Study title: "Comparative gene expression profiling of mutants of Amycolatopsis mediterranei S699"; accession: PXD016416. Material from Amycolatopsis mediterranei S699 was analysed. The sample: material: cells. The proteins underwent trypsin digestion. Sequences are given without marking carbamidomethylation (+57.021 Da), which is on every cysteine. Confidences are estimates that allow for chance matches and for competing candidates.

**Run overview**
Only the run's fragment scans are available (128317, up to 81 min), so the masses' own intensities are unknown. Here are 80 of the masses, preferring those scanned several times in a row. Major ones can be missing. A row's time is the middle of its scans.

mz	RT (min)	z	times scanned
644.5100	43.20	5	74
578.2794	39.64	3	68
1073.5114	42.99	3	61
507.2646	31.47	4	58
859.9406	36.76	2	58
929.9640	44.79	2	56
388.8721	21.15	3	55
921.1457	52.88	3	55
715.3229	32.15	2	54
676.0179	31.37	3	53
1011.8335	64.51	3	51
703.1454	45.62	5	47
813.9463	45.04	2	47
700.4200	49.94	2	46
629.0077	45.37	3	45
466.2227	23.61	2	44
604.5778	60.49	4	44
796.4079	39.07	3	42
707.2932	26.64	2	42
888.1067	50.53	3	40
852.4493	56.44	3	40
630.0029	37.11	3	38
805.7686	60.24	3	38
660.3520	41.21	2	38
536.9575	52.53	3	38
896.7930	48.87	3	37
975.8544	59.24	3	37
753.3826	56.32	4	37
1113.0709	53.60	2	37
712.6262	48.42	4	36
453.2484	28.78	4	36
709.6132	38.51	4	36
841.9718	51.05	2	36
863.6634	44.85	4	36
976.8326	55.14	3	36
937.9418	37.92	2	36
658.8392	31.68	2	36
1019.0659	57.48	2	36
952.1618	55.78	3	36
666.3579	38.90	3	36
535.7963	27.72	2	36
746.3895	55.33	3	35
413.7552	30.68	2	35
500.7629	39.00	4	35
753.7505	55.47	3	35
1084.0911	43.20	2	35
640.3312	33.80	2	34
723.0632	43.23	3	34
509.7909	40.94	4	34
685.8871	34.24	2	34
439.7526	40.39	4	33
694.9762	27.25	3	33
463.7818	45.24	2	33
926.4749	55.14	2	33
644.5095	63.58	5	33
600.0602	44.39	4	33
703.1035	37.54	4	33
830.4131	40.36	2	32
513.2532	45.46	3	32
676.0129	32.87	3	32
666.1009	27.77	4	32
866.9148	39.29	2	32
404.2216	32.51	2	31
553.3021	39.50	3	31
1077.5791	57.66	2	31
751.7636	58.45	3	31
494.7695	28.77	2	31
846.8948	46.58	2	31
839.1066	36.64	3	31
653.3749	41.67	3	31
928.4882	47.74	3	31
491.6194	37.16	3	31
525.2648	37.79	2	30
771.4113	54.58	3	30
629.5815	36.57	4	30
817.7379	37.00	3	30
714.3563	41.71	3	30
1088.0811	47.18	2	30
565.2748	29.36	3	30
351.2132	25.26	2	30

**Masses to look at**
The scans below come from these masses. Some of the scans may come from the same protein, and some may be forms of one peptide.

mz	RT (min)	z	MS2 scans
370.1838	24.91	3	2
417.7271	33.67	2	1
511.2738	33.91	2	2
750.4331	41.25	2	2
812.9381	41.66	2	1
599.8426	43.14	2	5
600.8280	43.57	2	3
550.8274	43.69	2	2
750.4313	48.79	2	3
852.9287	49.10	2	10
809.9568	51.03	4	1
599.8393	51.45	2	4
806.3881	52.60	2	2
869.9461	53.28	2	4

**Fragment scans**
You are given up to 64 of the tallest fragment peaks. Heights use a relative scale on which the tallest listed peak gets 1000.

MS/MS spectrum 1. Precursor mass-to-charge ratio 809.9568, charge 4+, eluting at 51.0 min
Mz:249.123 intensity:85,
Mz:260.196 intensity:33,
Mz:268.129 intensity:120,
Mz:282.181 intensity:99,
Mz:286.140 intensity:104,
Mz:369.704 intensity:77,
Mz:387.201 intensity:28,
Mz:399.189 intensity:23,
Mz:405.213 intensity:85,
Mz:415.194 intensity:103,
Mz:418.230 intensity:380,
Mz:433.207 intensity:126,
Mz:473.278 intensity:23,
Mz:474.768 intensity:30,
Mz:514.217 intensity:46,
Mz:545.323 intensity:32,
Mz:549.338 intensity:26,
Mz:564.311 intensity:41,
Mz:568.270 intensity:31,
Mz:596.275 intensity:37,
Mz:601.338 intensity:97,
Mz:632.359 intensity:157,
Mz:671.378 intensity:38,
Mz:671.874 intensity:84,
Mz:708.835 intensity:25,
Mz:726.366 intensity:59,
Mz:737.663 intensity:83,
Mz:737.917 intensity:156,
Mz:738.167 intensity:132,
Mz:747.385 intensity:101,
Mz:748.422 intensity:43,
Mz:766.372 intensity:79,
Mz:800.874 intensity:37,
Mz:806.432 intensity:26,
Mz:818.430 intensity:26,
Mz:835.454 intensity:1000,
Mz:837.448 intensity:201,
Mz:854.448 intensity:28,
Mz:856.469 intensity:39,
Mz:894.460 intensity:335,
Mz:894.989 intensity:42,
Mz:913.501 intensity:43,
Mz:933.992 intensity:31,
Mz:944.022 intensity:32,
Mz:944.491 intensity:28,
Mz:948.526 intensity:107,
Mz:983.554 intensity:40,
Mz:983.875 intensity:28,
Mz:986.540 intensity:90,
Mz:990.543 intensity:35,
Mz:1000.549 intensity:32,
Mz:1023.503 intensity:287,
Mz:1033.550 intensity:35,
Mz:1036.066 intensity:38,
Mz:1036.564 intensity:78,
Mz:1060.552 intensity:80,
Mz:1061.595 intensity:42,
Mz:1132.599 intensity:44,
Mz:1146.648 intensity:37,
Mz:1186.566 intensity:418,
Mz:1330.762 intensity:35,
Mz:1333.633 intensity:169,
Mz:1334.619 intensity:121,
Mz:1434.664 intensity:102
Top candidate: unidentified

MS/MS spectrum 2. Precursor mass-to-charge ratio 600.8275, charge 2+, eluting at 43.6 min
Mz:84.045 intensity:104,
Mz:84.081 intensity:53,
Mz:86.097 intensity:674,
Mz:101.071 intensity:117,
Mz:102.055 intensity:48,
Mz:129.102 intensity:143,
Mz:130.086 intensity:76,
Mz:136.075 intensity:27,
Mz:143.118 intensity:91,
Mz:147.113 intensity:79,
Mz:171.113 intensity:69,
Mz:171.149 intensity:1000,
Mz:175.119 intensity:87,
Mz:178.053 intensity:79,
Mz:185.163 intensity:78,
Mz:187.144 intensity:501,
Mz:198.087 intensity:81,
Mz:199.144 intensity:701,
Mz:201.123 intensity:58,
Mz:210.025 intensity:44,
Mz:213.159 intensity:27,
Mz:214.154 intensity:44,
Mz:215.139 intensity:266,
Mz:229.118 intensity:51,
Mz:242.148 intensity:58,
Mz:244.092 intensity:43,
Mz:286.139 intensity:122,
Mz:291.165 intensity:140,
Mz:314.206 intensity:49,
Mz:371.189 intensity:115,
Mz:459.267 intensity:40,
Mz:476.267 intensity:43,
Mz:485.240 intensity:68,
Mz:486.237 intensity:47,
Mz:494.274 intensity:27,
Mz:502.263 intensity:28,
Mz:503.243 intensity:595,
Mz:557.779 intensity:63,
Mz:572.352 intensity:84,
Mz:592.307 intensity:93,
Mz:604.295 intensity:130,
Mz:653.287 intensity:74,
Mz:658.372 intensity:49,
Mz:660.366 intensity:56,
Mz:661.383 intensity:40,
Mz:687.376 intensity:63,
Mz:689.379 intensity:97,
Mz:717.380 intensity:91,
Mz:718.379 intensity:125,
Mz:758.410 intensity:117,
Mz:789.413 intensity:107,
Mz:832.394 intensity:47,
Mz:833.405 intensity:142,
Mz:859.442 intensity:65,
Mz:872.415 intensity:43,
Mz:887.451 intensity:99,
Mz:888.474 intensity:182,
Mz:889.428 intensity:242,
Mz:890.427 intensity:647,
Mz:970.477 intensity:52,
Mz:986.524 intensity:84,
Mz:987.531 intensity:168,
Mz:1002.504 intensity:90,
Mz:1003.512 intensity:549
Top candidate: VVIGDLTPDSGK
ID confidence: 0.99
Also possible: none found
Source protein: Short chain dehydrogenase (RAM_09185, A0A9R0NTI4)
Matched peaks: 171.149 -> a2; 199.144 -> b2; 86.097 -> immonium L/I; 503.243 -> y5; 889.428 -> y9; 129.102 -> y1-18; 291.165 -> y3; 604.295 -> y6; 286.139 -> int. IGD; 592.307 -> prec-17^2+; 717.380 -> y7; 143.118 -> int. IG-28; 1002.504 -> y10; 147.113 -> y1; 185.163 -> int. VI-28; 130.086 -> y1-17; 171.113 -> int. IG; 485.240 -> y5-18; 201.123 -> int. DL-28; 84.081 -> immonium K-17; 229.118 -> int. DL; 832.394 -> y8; 872.415 -> y9-17; 213.159 -> int. VI
Looks chimeric with: TIVVELEDRK/2 at m/z 601.34, with 215.139 -> b2; 314.206 -> b3; 660.366 -> y5; 789.413 -> y6; 888.474 -> y7

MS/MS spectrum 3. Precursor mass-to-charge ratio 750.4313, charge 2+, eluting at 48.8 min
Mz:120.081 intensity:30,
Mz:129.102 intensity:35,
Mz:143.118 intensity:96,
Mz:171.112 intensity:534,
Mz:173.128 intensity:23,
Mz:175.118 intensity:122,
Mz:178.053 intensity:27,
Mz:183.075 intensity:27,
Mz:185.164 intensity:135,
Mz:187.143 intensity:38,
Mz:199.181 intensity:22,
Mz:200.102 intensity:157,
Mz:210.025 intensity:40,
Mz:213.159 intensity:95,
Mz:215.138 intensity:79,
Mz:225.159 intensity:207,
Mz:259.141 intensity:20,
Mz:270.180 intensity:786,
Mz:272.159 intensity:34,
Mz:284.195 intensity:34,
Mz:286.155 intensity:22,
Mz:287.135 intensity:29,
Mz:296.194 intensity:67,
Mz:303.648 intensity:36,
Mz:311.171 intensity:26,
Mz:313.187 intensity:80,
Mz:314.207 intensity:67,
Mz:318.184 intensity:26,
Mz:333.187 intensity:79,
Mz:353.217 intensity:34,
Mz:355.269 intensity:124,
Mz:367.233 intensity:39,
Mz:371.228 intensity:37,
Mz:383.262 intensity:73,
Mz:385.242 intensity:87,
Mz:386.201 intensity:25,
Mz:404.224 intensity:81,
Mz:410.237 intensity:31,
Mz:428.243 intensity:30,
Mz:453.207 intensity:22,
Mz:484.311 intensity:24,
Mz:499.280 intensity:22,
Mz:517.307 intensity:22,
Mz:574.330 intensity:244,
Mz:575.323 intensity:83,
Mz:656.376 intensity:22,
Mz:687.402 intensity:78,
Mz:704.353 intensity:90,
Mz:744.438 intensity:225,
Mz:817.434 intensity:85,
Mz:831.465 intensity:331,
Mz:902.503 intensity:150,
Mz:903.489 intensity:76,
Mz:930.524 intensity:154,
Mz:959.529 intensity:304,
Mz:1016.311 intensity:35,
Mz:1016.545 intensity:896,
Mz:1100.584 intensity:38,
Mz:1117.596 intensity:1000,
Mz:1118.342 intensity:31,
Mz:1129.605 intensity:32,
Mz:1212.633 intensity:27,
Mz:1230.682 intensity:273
Top candidate: VAVITGGASGIGLASAR
ID confidence: 0.99
Also possible: none found
Source protein: Short chain dehydrogenase (RAM_09185, A0A9R0NTI4)
Matched peaks: 1117.596 -> y13; 1016.545 -> y12; 270.180 -> b3; 171.112 -> b2; 831.465 -> y9; 959.529 -> y11; 1230.682 -> y14; 574.330 -> y6; 744.438 -> y8; 902.503 -> y10; 185.164 -> int. VI-28; 355.269 -> a4; 175.118 -> y1; 143.118 -> a2; 213.159 -> int. VI; 385.242 -> int. AVIT; 404.224 -> y4; 215.138 -> int. IT; 333.187 -> y3; 383.262 -> b4; 314.207 -> int. VIT; 296.194 -> int. VIT-18; 187.143 -> int. IT-28; 371.228 -> int. VITG; 272.159 -> int. ITG; 284.195 -> int. AVI; 287.135 -> int. TGGA; 484.311 -> b5; 517.307 -> y5; 656.376 -> y15-18^2+

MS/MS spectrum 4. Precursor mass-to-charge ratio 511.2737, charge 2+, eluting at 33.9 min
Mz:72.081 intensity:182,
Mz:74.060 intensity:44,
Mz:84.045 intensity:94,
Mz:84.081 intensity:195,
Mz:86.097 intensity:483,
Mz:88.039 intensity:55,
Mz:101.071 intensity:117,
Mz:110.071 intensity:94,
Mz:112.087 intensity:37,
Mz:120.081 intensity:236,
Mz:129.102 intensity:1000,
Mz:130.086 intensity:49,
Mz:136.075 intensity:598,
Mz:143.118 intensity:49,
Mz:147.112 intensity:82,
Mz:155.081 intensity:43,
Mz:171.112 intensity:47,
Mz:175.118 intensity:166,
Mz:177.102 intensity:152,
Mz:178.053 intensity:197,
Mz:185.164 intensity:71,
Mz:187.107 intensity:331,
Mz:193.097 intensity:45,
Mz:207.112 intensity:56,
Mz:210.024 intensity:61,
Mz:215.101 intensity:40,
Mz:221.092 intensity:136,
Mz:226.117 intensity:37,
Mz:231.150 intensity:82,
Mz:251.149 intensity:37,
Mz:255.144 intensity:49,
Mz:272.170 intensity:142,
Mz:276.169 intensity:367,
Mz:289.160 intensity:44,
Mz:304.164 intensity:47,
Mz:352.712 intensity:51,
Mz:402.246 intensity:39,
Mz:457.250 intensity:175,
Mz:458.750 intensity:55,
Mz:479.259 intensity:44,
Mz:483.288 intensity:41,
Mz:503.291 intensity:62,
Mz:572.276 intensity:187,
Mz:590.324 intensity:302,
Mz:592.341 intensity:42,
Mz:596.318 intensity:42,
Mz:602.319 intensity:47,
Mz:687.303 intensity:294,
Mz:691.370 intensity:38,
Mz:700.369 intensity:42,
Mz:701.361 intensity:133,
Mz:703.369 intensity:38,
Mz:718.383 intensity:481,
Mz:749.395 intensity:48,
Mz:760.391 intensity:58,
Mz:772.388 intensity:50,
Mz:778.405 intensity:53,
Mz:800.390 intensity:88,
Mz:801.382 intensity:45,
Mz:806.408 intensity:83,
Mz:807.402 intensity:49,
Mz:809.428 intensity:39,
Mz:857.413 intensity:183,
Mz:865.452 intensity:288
Top candidate: SKGFADALGR
ID confidence: 0.60
Also possible: none found
Source protein: Sugar ABC transporter periplasmic protein (RAM_20275, A0A9R0NXU6), if the peptide is right
Matched peaks: 86.097 -> immonium L/I; 120.081 -> immonium F; 84.081 -> immonium K-17; 175.118 -> y1; 806.408 -> y8; 88.039 -> immonium D; 458.750 -> y9-18^2+; 772.388 -> b8-18; 255.144 -> b3-18; 749.395 -> y7; 602.319 -> y6; 112.087 -> immonium R-17

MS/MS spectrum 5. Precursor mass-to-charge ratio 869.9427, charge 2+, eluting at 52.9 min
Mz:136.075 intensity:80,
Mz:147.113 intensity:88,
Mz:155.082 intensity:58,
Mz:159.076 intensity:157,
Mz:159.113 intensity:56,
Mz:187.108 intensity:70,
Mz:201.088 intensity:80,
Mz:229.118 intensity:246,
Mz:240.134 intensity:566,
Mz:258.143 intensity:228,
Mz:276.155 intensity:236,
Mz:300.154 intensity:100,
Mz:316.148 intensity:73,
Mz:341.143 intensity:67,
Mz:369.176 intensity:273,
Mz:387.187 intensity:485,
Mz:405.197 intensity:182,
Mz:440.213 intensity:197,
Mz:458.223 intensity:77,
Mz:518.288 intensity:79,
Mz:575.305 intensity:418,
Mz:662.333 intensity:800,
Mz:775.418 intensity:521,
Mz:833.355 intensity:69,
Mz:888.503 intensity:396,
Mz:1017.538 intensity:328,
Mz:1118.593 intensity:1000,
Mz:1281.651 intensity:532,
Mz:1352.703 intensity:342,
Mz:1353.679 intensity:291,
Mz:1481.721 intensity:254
Top candidate: ASVEAYTELLSGLEEK
ID confidence: 0.99
Also possible: none found
Source protein: Flavin-dependent thymidylate synthase (thyX, A0A9R0UBQ5)
Matched peaks: 1118.593 -> y10; 662.333 -> y6; 240.134 -> b3-18; 1281.651 -> y11; 775.418 -> y7; 387.187 -> b4; 575.305 -> y5; 888.503 -> y8; 1352.703 -> y12; 1017.538 -> y9; 369.176 -> b4-18; 1481.721 -> y13; 229.118 -> int. VE; 276.155 -> y2; 258.143 -> b3; 440.213 -> b5-18; 405.197 -> y3; 159.076 -> b2; 300.154 -> int. VEA; 147.113 -> y1; 201.088 -> int. EA; 136.075 -> immonium Y; 518.288 -> y4; 458.223 -> b5; 316.148 -> int. SVE; 187.108 -> int. SV; 833.355 -> b8-18; 159.113 -> int. SV-28

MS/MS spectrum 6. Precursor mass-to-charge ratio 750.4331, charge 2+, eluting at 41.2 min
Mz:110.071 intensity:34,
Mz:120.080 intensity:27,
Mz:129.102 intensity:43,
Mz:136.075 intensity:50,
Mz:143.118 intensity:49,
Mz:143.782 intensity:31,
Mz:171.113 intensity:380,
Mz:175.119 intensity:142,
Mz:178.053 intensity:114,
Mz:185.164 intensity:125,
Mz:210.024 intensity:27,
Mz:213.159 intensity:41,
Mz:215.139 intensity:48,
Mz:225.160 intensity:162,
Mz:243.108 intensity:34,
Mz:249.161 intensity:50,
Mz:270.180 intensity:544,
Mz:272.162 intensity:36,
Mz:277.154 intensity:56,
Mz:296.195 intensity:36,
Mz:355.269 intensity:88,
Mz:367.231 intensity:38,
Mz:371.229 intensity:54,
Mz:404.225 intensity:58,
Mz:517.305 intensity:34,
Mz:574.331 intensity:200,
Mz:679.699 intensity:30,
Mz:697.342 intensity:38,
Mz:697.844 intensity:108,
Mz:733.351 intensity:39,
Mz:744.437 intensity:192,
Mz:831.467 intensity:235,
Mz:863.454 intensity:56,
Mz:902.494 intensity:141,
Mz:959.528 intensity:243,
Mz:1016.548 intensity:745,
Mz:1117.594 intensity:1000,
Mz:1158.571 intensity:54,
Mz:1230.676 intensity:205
Same precursor as scan 3, but 8 min earlier. Recurring here: that scan's y6, y8, y9, y10, y11, y12, y13 and y14.
Top candidate: VAVITGGASGIGLASAR
ID confidence: 0.99
Also possible: none found
Source protein: Short chain dehydrogenase (RAM_09185, A0A9R0NTI4)
Matched peaks: 1117.594 -> y13; 1016.548 -> y12; 270.180 -> b3; 171.113 -> b2; 959.528 -> y11; 831.467 -> y9; 1230.676 -> y14; 574.331 -> y6; 744.437 -> y8; 175.119 -> y1; 902.494 -> y10; 185.164 -> int. VI-28; 404.225 -> y4; 371.229 -> int. VITG; 143.118 -> a2; 215.139 -> int. IT; 213.159 -> int. VI; 272.162 -> int. ITG; 517.305 -> y5

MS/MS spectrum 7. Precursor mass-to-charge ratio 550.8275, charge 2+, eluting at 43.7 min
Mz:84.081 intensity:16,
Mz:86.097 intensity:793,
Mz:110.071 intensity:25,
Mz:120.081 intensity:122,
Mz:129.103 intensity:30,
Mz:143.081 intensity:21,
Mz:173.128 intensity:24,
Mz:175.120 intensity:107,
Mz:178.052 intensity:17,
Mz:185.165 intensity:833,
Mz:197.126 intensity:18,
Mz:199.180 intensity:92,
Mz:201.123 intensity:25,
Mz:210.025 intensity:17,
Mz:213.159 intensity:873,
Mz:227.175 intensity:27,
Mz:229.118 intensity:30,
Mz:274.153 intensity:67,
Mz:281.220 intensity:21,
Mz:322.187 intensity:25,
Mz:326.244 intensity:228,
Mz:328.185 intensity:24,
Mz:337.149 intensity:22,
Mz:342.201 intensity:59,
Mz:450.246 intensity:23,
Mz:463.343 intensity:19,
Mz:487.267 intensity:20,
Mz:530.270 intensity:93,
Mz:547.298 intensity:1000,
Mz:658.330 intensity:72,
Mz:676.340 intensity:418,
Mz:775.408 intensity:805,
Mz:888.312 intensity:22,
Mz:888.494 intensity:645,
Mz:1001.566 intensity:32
Top candidate: VLIVEPGAFR
ID confidence: 0.99
Also possible: none found
Source protein: Short-chain dehydrogenase/reductase SDR (RAM_24760, A0A9R0NZF3)
Matched peaks: 547.298 -> y5; 213.159 -> b2; 185.165 -> a2; 775.408 -> y7; 86.097 -> immonium L/I; 888.494 -> y8; 676.340 -> y6; 326.244 -> b3; 120.081 -> immonium F; 175.120 -> y1; 530.270 -> y5-17; 199.180 -> int. LI-28; 658.330 -> y6-18; 274.153 -> y5^2+; 342.201 -> int. IVE; 229.118 -> int. VE; 227.175 -> int. LI; 322.187 -> y2; 201.123 -> int. VE-28; 450.246 -> y4

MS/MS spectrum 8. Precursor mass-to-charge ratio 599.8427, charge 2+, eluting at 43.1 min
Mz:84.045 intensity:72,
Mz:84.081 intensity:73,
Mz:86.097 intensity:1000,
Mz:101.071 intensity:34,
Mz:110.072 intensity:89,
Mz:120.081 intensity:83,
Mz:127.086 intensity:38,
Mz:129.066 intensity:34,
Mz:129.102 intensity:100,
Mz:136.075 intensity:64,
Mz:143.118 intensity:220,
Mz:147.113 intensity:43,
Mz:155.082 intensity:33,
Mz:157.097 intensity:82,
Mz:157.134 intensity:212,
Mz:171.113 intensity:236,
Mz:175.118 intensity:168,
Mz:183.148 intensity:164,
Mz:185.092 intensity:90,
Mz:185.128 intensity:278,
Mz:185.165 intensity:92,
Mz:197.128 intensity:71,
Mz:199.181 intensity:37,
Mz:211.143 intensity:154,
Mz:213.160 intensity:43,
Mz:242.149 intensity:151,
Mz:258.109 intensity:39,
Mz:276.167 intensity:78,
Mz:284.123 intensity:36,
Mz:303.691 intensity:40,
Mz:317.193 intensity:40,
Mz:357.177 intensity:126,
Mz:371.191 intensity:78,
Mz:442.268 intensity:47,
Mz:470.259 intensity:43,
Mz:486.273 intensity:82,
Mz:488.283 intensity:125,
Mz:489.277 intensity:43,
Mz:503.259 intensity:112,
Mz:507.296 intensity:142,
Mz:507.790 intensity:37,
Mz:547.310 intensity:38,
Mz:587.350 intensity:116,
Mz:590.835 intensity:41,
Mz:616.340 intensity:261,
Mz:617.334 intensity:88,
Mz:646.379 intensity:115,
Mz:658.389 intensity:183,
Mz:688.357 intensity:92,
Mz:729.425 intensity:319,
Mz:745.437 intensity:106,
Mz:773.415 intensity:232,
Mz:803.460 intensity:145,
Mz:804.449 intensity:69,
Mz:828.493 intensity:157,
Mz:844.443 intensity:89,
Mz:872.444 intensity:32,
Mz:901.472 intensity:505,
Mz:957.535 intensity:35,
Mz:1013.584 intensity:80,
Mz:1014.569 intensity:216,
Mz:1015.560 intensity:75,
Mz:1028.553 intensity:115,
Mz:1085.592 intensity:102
Top candidate: LALGADAVEAIR
ID confidence: 0.99
Also possible: none found
Source protein: Short-chain dehydrogenase/reductase SDR (RAM_24760, A0A9R0NZF3)
Matched peaks: 86.097 -> immonium L/I; 901.472 -> y9; 185.128 -> b2; 773.415 -> y7; 1014.569 -> y10; 157.134 -> a2; 658.389 -> y6; 175.118 -> y1; 357.177 -> int. LGAD; 488.283 -> y4; 587.350 -> y5; 1085.592 -> y11; 844.443 -> y8; 84.045 -> immonium E-18; 590.835 -> prec-18^2+; 258.109 -> int. ADA; 507.790 -> y10^2+; 129.066 -> int. GA; 101.071 -> int. GA-28
Looks chimeric with: LGAEVILADAAR/2 at m/z 599.84, with 171.113 -> b2; 242.149 -> b3; 317.193 -> y3; 371.191 -> b4; 470.259 -> b5; 503.259 -> y5; 616.340 -> y6; 729.425 -> y7; 828.493 -> y8; 957.535 -> y9

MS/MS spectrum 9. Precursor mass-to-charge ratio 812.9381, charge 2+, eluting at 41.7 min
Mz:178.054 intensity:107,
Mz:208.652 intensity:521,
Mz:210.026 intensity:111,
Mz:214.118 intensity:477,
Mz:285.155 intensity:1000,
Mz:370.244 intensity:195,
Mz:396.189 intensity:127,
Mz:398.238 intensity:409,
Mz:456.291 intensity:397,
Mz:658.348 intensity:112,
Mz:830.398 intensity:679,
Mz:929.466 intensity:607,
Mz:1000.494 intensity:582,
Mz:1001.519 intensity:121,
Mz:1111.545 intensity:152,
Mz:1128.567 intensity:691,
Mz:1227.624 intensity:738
Top candidate: AAAAIVQAVGSDDAPLR
ID confidence: 0.99
Also possible: none found
Source protein: Short-chain dehydrogenase/reductase SDR (RAM_24760, A0A9R0NZF3)
Matched peaks: 285.155 -> b4; 1227.624 -> y12; 1128.567 -> y11; 830.398 -> y8; 929.466 -> y9; 1000.494 -> y10; 214.118 -> b3; 398.238 -> b5; 456.291 -> y4; 370.244 -> a5

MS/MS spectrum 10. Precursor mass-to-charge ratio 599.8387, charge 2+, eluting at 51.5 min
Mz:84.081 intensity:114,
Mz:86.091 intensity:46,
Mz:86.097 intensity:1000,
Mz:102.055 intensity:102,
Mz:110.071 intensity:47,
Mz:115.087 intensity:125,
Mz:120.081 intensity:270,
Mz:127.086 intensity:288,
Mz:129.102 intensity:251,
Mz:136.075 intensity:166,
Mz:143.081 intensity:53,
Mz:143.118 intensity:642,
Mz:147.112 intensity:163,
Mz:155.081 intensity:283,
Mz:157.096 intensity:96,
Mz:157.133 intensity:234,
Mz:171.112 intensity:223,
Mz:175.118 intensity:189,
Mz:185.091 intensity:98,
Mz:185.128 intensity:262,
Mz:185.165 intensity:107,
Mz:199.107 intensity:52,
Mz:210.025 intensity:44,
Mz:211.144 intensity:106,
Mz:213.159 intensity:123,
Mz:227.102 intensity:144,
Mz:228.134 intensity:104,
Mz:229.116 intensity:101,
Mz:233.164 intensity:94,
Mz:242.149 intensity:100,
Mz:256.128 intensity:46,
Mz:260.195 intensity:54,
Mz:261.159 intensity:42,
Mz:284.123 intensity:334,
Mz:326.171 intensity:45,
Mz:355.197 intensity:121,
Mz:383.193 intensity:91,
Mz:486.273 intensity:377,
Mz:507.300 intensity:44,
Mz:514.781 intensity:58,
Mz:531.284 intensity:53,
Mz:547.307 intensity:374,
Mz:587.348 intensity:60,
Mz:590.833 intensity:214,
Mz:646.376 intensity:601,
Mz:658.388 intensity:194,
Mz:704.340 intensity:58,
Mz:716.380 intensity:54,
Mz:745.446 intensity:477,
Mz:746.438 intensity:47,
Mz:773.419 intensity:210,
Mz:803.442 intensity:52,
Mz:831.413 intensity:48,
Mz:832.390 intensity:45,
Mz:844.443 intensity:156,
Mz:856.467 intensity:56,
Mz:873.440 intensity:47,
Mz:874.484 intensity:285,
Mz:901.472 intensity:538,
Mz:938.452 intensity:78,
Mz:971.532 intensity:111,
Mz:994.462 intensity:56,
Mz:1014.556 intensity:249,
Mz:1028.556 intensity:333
The same precursor as scan 8, but 8 min later. Recurring here: that scan's b2, y1, y5, y6, y7, y8, y9 and y10.
Top candidate: LALGADAVEAIR
ID confidence: 0.90
Also possible: none found
Source protein: Short-chain dehydrogenase/reductase SDR (RAM_24760, A0A9R0NZF3)
Matched peaks: 86.097 -> immonium L/I; 901.472 -> y9; 185.128 -> b2; 1014.556 -> y10; 157.133 -> a2; 590.833 -> prec-18^2+; 773.419 -> y7; 658.388 -> y6; 175.118 -> y1; 844.443 -> y8; 102.055 -> immonium E; 242.149 -> int. ALG; 587.348 -> y5

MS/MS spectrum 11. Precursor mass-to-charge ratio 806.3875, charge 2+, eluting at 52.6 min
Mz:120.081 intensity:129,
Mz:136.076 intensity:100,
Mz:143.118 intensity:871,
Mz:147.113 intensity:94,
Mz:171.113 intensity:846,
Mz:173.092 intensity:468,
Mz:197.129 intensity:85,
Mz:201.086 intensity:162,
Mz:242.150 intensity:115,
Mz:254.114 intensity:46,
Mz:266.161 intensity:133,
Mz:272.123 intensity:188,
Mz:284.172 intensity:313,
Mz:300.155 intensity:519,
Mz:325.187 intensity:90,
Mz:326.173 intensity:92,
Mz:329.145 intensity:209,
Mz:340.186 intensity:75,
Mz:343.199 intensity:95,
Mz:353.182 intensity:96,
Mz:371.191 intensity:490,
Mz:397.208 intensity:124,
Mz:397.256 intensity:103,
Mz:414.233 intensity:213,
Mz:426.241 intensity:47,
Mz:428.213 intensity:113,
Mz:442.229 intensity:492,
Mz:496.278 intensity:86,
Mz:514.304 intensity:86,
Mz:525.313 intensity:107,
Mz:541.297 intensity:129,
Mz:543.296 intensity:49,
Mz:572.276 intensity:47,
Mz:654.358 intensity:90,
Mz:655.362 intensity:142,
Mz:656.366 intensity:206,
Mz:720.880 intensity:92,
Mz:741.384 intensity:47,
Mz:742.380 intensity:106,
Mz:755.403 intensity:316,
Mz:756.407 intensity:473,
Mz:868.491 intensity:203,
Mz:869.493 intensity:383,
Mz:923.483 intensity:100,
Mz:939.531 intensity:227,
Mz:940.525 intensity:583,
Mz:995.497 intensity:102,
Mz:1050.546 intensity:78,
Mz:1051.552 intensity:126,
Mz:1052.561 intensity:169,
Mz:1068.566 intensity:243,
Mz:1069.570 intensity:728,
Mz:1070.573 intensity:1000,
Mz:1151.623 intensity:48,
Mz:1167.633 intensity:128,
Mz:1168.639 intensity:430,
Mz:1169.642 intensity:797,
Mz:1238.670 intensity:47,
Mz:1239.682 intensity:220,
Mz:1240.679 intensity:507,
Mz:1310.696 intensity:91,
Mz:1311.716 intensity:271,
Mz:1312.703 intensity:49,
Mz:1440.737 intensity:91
Top candidate: no peptide assigned
A peptide near this m/z would explain some peaks: GIEAAVEAITEQLHK/2 at m/z 804.93, with 147.113 -> y1; 171.113 -> b2; 284.172 -> y2; 300.155 -> b3; 371.191 -> b4; 397.256 -> y3; 442.229 -> b5; 525.313 -> y4; 541.297 -> b6; 654.358 -> y5; 755.403 -> y6; 868.491 -> y7; 939.531 -> y8; 1068.566 -> y9; 1167.633 -> y10; 1238.670 -> y11

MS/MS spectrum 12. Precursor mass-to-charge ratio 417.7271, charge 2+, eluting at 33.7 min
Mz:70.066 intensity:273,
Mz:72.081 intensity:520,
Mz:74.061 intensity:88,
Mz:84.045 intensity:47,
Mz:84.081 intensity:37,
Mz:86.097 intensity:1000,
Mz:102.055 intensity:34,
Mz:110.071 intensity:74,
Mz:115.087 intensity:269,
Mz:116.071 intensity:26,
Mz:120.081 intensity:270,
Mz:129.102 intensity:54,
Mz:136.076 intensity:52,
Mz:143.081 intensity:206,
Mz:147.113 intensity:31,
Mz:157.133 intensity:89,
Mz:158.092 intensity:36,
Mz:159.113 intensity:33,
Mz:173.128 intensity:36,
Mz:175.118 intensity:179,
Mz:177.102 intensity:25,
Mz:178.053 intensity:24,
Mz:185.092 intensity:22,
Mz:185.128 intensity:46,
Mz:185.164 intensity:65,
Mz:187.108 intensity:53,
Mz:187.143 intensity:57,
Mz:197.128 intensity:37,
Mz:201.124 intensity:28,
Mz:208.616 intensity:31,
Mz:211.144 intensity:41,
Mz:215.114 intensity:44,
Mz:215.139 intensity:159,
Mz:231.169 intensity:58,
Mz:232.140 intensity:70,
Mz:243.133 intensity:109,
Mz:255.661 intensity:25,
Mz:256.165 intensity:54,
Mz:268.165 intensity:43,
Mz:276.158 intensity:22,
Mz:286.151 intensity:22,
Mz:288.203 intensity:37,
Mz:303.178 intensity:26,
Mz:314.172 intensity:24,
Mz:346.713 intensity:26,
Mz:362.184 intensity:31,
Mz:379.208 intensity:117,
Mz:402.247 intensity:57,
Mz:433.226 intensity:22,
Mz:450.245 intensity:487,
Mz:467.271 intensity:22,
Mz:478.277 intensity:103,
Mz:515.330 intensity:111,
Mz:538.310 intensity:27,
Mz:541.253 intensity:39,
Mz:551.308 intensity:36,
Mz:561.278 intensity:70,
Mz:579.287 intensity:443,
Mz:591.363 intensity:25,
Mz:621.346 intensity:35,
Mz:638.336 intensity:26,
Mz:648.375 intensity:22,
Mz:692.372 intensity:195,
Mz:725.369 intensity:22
Top candidate: AALEAFGR
ID confidence: 0.99
Also possible: none found
Source protein: Short-chain dehydrogenase/reductase SDR (RAM_24760, A0A9R0NZF3)
Matched peaks: 86.097 -> immonium L/I; 450.245 -> y4; 579.287 -> y5; 120.081 -> immonium F; 115.087 -> a2; 143.081 -> b2; 692.372 -> y6; 175.118 -> y1; 215.139 -> int. LE-28; 379.208 -> y3; 243.133 -> int. LE; 157.133 -> int. AL-28; 561.278 -> y5-18; 232.140 -> y2; 256.165 -> b3; 84.045 -> immonium E-18; 185.128 -> int. AL; 215.114 -> y2-17; 158.092 -> y1-17; 102.055 -> immonium E; 362.184 -> y3-17; 314.172 -> int. ALE
Looks chimeric with: GRGPVATVLVQR/3 at m/z 418.25, with 303.178 -> y2; 402.247 -> y3; 467.271 -> b5; 515.330 -> y4; 538.310 -> b6

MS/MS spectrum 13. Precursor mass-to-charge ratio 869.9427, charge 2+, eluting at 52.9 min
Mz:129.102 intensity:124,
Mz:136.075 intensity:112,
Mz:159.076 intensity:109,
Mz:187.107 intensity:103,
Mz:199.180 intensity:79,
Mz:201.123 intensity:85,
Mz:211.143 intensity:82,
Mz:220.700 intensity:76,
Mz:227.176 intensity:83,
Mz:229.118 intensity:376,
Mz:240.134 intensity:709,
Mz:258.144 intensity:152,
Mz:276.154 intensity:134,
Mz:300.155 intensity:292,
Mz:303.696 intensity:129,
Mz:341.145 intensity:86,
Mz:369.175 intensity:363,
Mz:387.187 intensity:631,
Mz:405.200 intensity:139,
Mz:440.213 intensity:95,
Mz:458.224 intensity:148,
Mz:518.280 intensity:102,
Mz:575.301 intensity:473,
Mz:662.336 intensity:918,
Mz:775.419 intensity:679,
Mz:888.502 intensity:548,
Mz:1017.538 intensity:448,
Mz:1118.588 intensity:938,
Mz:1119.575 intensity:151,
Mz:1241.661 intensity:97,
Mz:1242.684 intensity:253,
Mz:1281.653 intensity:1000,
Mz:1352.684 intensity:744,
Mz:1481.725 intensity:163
Same precursor as scan 5 and at about the same time. Shared peaks include scan 5's y6, y7, y8, y9, y10, y11, y12 and y13.
Top candidate: ASVEAYTELLSGLEEK
ID confidence: 0.99
Also possible: none found
Source protein: Flavin-dependent thymidylate synthase (thyX, A0A9R0UBQ5)
Matched peaks: 1281.653 -> y11; 1118.588 -> y10; 662.336 -> y6; 1352.684 -> y12; 240.134 -> b3-18; 775.419 -> y7; 387.187 -> b4; 888.502 -> y8; 575.301 -> y5; 1017.538 -> y9; 229.118 -> int. VE; 369.175 -> b4-18; 300.155 -> int. VEA; 1481.725 -> y13; 258.144 -> b3; 458.224 -> b5; 405.200 -> y3; 276.154 -> y2; 129.102 -> y1-18; 136.075 -> immonium Y; 159.076 -> b2; 187.107 -> int. SV; 518.280 -> y4; 440.213 -> b5-18; 201.123 -> int. LS; 227.176 -> int. LL; 199.180 -> int. LL-28

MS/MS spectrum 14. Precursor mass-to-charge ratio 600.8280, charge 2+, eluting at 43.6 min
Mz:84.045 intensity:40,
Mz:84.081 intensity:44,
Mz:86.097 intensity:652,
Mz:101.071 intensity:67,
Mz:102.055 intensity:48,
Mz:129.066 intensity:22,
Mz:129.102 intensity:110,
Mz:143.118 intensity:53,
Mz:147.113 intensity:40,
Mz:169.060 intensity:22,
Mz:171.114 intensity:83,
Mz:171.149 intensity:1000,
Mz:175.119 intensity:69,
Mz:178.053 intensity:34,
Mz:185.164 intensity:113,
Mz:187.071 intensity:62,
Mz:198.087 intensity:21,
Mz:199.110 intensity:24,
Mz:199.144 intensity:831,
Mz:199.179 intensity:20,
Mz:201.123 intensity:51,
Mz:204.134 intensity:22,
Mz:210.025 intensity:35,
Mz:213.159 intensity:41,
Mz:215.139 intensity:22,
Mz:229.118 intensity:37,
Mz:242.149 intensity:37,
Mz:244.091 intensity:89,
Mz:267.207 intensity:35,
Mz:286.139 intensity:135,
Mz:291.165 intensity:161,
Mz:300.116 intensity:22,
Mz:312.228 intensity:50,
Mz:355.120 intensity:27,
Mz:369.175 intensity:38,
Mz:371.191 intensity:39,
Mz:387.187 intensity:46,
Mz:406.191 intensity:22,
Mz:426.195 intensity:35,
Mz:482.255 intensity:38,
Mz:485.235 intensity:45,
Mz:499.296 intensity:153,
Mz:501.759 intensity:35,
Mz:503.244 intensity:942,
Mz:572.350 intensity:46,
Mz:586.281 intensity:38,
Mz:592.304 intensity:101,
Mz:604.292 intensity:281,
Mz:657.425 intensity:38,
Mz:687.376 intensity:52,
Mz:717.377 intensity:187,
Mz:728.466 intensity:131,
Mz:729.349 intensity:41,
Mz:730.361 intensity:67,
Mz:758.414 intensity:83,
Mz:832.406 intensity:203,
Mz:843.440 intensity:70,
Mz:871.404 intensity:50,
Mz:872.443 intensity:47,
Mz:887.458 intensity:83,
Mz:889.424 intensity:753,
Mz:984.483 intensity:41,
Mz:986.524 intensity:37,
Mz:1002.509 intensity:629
Same precursor as scan 2 and at about the same time. The peaks in common include scan 2's y1, y3, y5, y6, y7, y8, y9 and y10.
Top candidate: VVIGDLTPDSGK
ID confidence: 0.99
Also possible: none found
Source protein: Short chain dehydrogenase (RAM_09185, A0A9R0NTI4)
Matched peaks: 171.149 -> a2; 503.244 -> y5; 199.144 -> b2; 889.424 -> y9; 86.097 -> immonium L/I; 1002.509 -> y10; 604.292 -> y6; 832.406 -> y8; 717.377 -> y7; 291.165 -> y3; 286.139 -> int. IGD; 185.164 -> int. VI-28; 129.102 -> y1-18; 171.114 -> int. IG; 143.118 -> int. IG-28; 201.123 -> int. DL-28; 312.228 -> b3; 387.187 -> int. GDLT; 485.235 -> y5-18; 84.081 -> immonium K-17; 213.159 -> int. VI; 147.113 -> y1; 586.281 -> y6-18; 229.118 -> int. DL; 501.759 -> y10^2+; 204.134 -> y2; 215.139 -> int. LT; 406.191 -> y4; 300.116 -> int. PDS

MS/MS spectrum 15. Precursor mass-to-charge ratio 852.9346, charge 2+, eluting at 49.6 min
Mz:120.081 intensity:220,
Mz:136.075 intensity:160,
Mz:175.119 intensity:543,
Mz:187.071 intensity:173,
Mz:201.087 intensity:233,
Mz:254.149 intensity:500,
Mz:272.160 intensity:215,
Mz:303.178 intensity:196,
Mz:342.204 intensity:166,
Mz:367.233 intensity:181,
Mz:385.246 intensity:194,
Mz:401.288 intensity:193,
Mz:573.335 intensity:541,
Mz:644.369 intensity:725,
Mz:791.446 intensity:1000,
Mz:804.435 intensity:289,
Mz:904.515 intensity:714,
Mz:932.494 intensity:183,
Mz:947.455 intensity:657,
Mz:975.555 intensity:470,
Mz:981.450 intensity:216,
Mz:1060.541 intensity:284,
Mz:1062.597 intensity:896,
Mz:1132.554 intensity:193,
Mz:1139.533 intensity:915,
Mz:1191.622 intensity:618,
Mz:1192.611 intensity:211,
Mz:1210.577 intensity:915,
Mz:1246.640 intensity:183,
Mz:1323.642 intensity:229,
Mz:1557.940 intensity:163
Top candidate: no confident match

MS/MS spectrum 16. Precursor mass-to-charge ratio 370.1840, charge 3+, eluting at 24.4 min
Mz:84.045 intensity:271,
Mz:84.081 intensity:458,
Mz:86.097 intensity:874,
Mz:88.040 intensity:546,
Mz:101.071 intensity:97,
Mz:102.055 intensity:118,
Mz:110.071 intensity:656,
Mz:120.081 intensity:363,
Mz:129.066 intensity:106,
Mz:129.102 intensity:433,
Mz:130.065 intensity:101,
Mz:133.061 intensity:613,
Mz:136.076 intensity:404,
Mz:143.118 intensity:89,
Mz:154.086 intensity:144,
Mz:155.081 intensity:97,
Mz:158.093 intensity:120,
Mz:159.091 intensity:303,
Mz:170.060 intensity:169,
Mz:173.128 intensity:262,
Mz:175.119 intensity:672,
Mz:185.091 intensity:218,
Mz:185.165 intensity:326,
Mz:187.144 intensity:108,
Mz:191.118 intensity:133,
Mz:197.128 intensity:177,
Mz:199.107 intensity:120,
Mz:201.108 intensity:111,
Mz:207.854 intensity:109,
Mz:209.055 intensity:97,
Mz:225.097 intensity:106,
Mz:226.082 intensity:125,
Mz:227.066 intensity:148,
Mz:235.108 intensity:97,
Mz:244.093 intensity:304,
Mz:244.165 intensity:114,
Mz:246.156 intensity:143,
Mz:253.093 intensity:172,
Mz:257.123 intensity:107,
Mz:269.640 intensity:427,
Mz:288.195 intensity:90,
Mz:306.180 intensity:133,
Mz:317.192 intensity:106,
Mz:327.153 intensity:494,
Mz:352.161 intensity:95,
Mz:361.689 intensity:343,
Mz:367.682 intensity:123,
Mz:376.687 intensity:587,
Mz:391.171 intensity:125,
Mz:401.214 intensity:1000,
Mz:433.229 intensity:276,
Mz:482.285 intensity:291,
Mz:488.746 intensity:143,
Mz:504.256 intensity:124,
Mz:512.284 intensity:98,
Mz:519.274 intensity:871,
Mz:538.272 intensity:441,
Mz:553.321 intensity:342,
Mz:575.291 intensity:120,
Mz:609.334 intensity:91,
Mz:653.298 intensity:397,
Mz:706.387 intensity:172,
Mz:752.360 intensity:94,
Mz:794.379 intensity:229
Top candidate: DQLVDHPER
ID confidence: 0.99
Also possible: none found
Source protein: Glycosyl transferase (RAM_45700, A0A9R0P7H5)
Matched peaks: 401.214 -> y3; 86.097 -> immonium L/I; 175.119 -> y1; 110.071 -> immonium H; 376.687 -> y6^2+; 88.040 -> a1; 327.153 -> y5^2+; 538.272 -> y4; 269.640 -> y4^2+; 653.298 -> y5; 244.093 -> b2; 433.229 -> y7^2+; 84.045 -> immonium E-18; 253.093 -> int. DH; 227.066 -> b2-17; 488.746 -> y8-17^2+; 226.082 -> b2-18; 367.682 -> y6-18^2+; 158.093 -> y1-17; 102.055 -> immonium E; 201.108 -> y3^2+; 225.097 -> int. DH-28; 101.071 -> immonium Q; 352.161 -> int. VDH; 752.360 -> y6

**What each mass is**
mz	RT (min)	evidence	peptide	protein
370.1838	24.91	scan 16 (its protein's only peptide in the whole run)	DQLVDHPER	Glycosyl transferase (A0A9R0P7H5) (rests on one peptide)
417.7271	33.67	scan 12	AALEAFGR	Short-chain dehydrogenase/reductase SDR (A0A9R0NZF3)
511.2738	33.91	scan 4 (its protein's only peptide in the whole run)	SKGFADALGR (uncertain)	Sugar ABC transporter periplasmic protein (A0A9R0NXU6), if the peptide is right (rests on one peptide)
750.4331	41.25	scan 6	VAVITGGASGIGLASAR	Short chain dehydrogenase (A0A9R0NTI4)
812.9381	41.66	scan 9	AAAAIVQAVGSDDAPLR	Short-chain dehydrogenase/reductase SDR (A0A9R0NZF3)
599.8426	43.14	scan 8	LALGADAVEAIR	Short-chain dehydrogenase/reductase SDR (A0A9R0NZF3)
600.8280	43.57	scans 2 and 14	VVIGDLTPDSGK	Short chain dehydrogenase (A0A9R0NTI4)
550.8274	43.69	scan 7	VLIVEPGAFR	Short-chain dehydrogenase/reductase SDR (A0A9R0NZF3)
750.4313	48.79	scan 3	VAVITGGASGIGLASAR	Short chain dehydrogenase (A0A9R0NTI4)
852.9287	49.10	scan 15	unknown	-
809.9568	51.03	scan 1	unknown	-
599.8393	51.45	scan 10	LALGADAVEAIR	Short-chain dehydrogenase/reductase SDR (A0A9R0NZF3)
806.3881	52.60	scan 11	unknown	-
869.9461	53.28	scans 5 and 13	ASVEAYTELLSGLEEK	thyX

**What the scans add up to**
- Scans 2, 3, 6 and 14: 2 peptides of Short chain dehydrogenase (RAM_09185, A0A9R0NTI4). These scans cover residues 9-25 and 34-45 of its 255 residues.
- Scans 7, 8, 9, 10 and 12: 4 peptides of Short-chain dehydrogenase/reductase SDR (RAM_24760, A0A9R0NZF3). These scans cover residues 73-80, 177-186 and 228-256 of its 279 residues.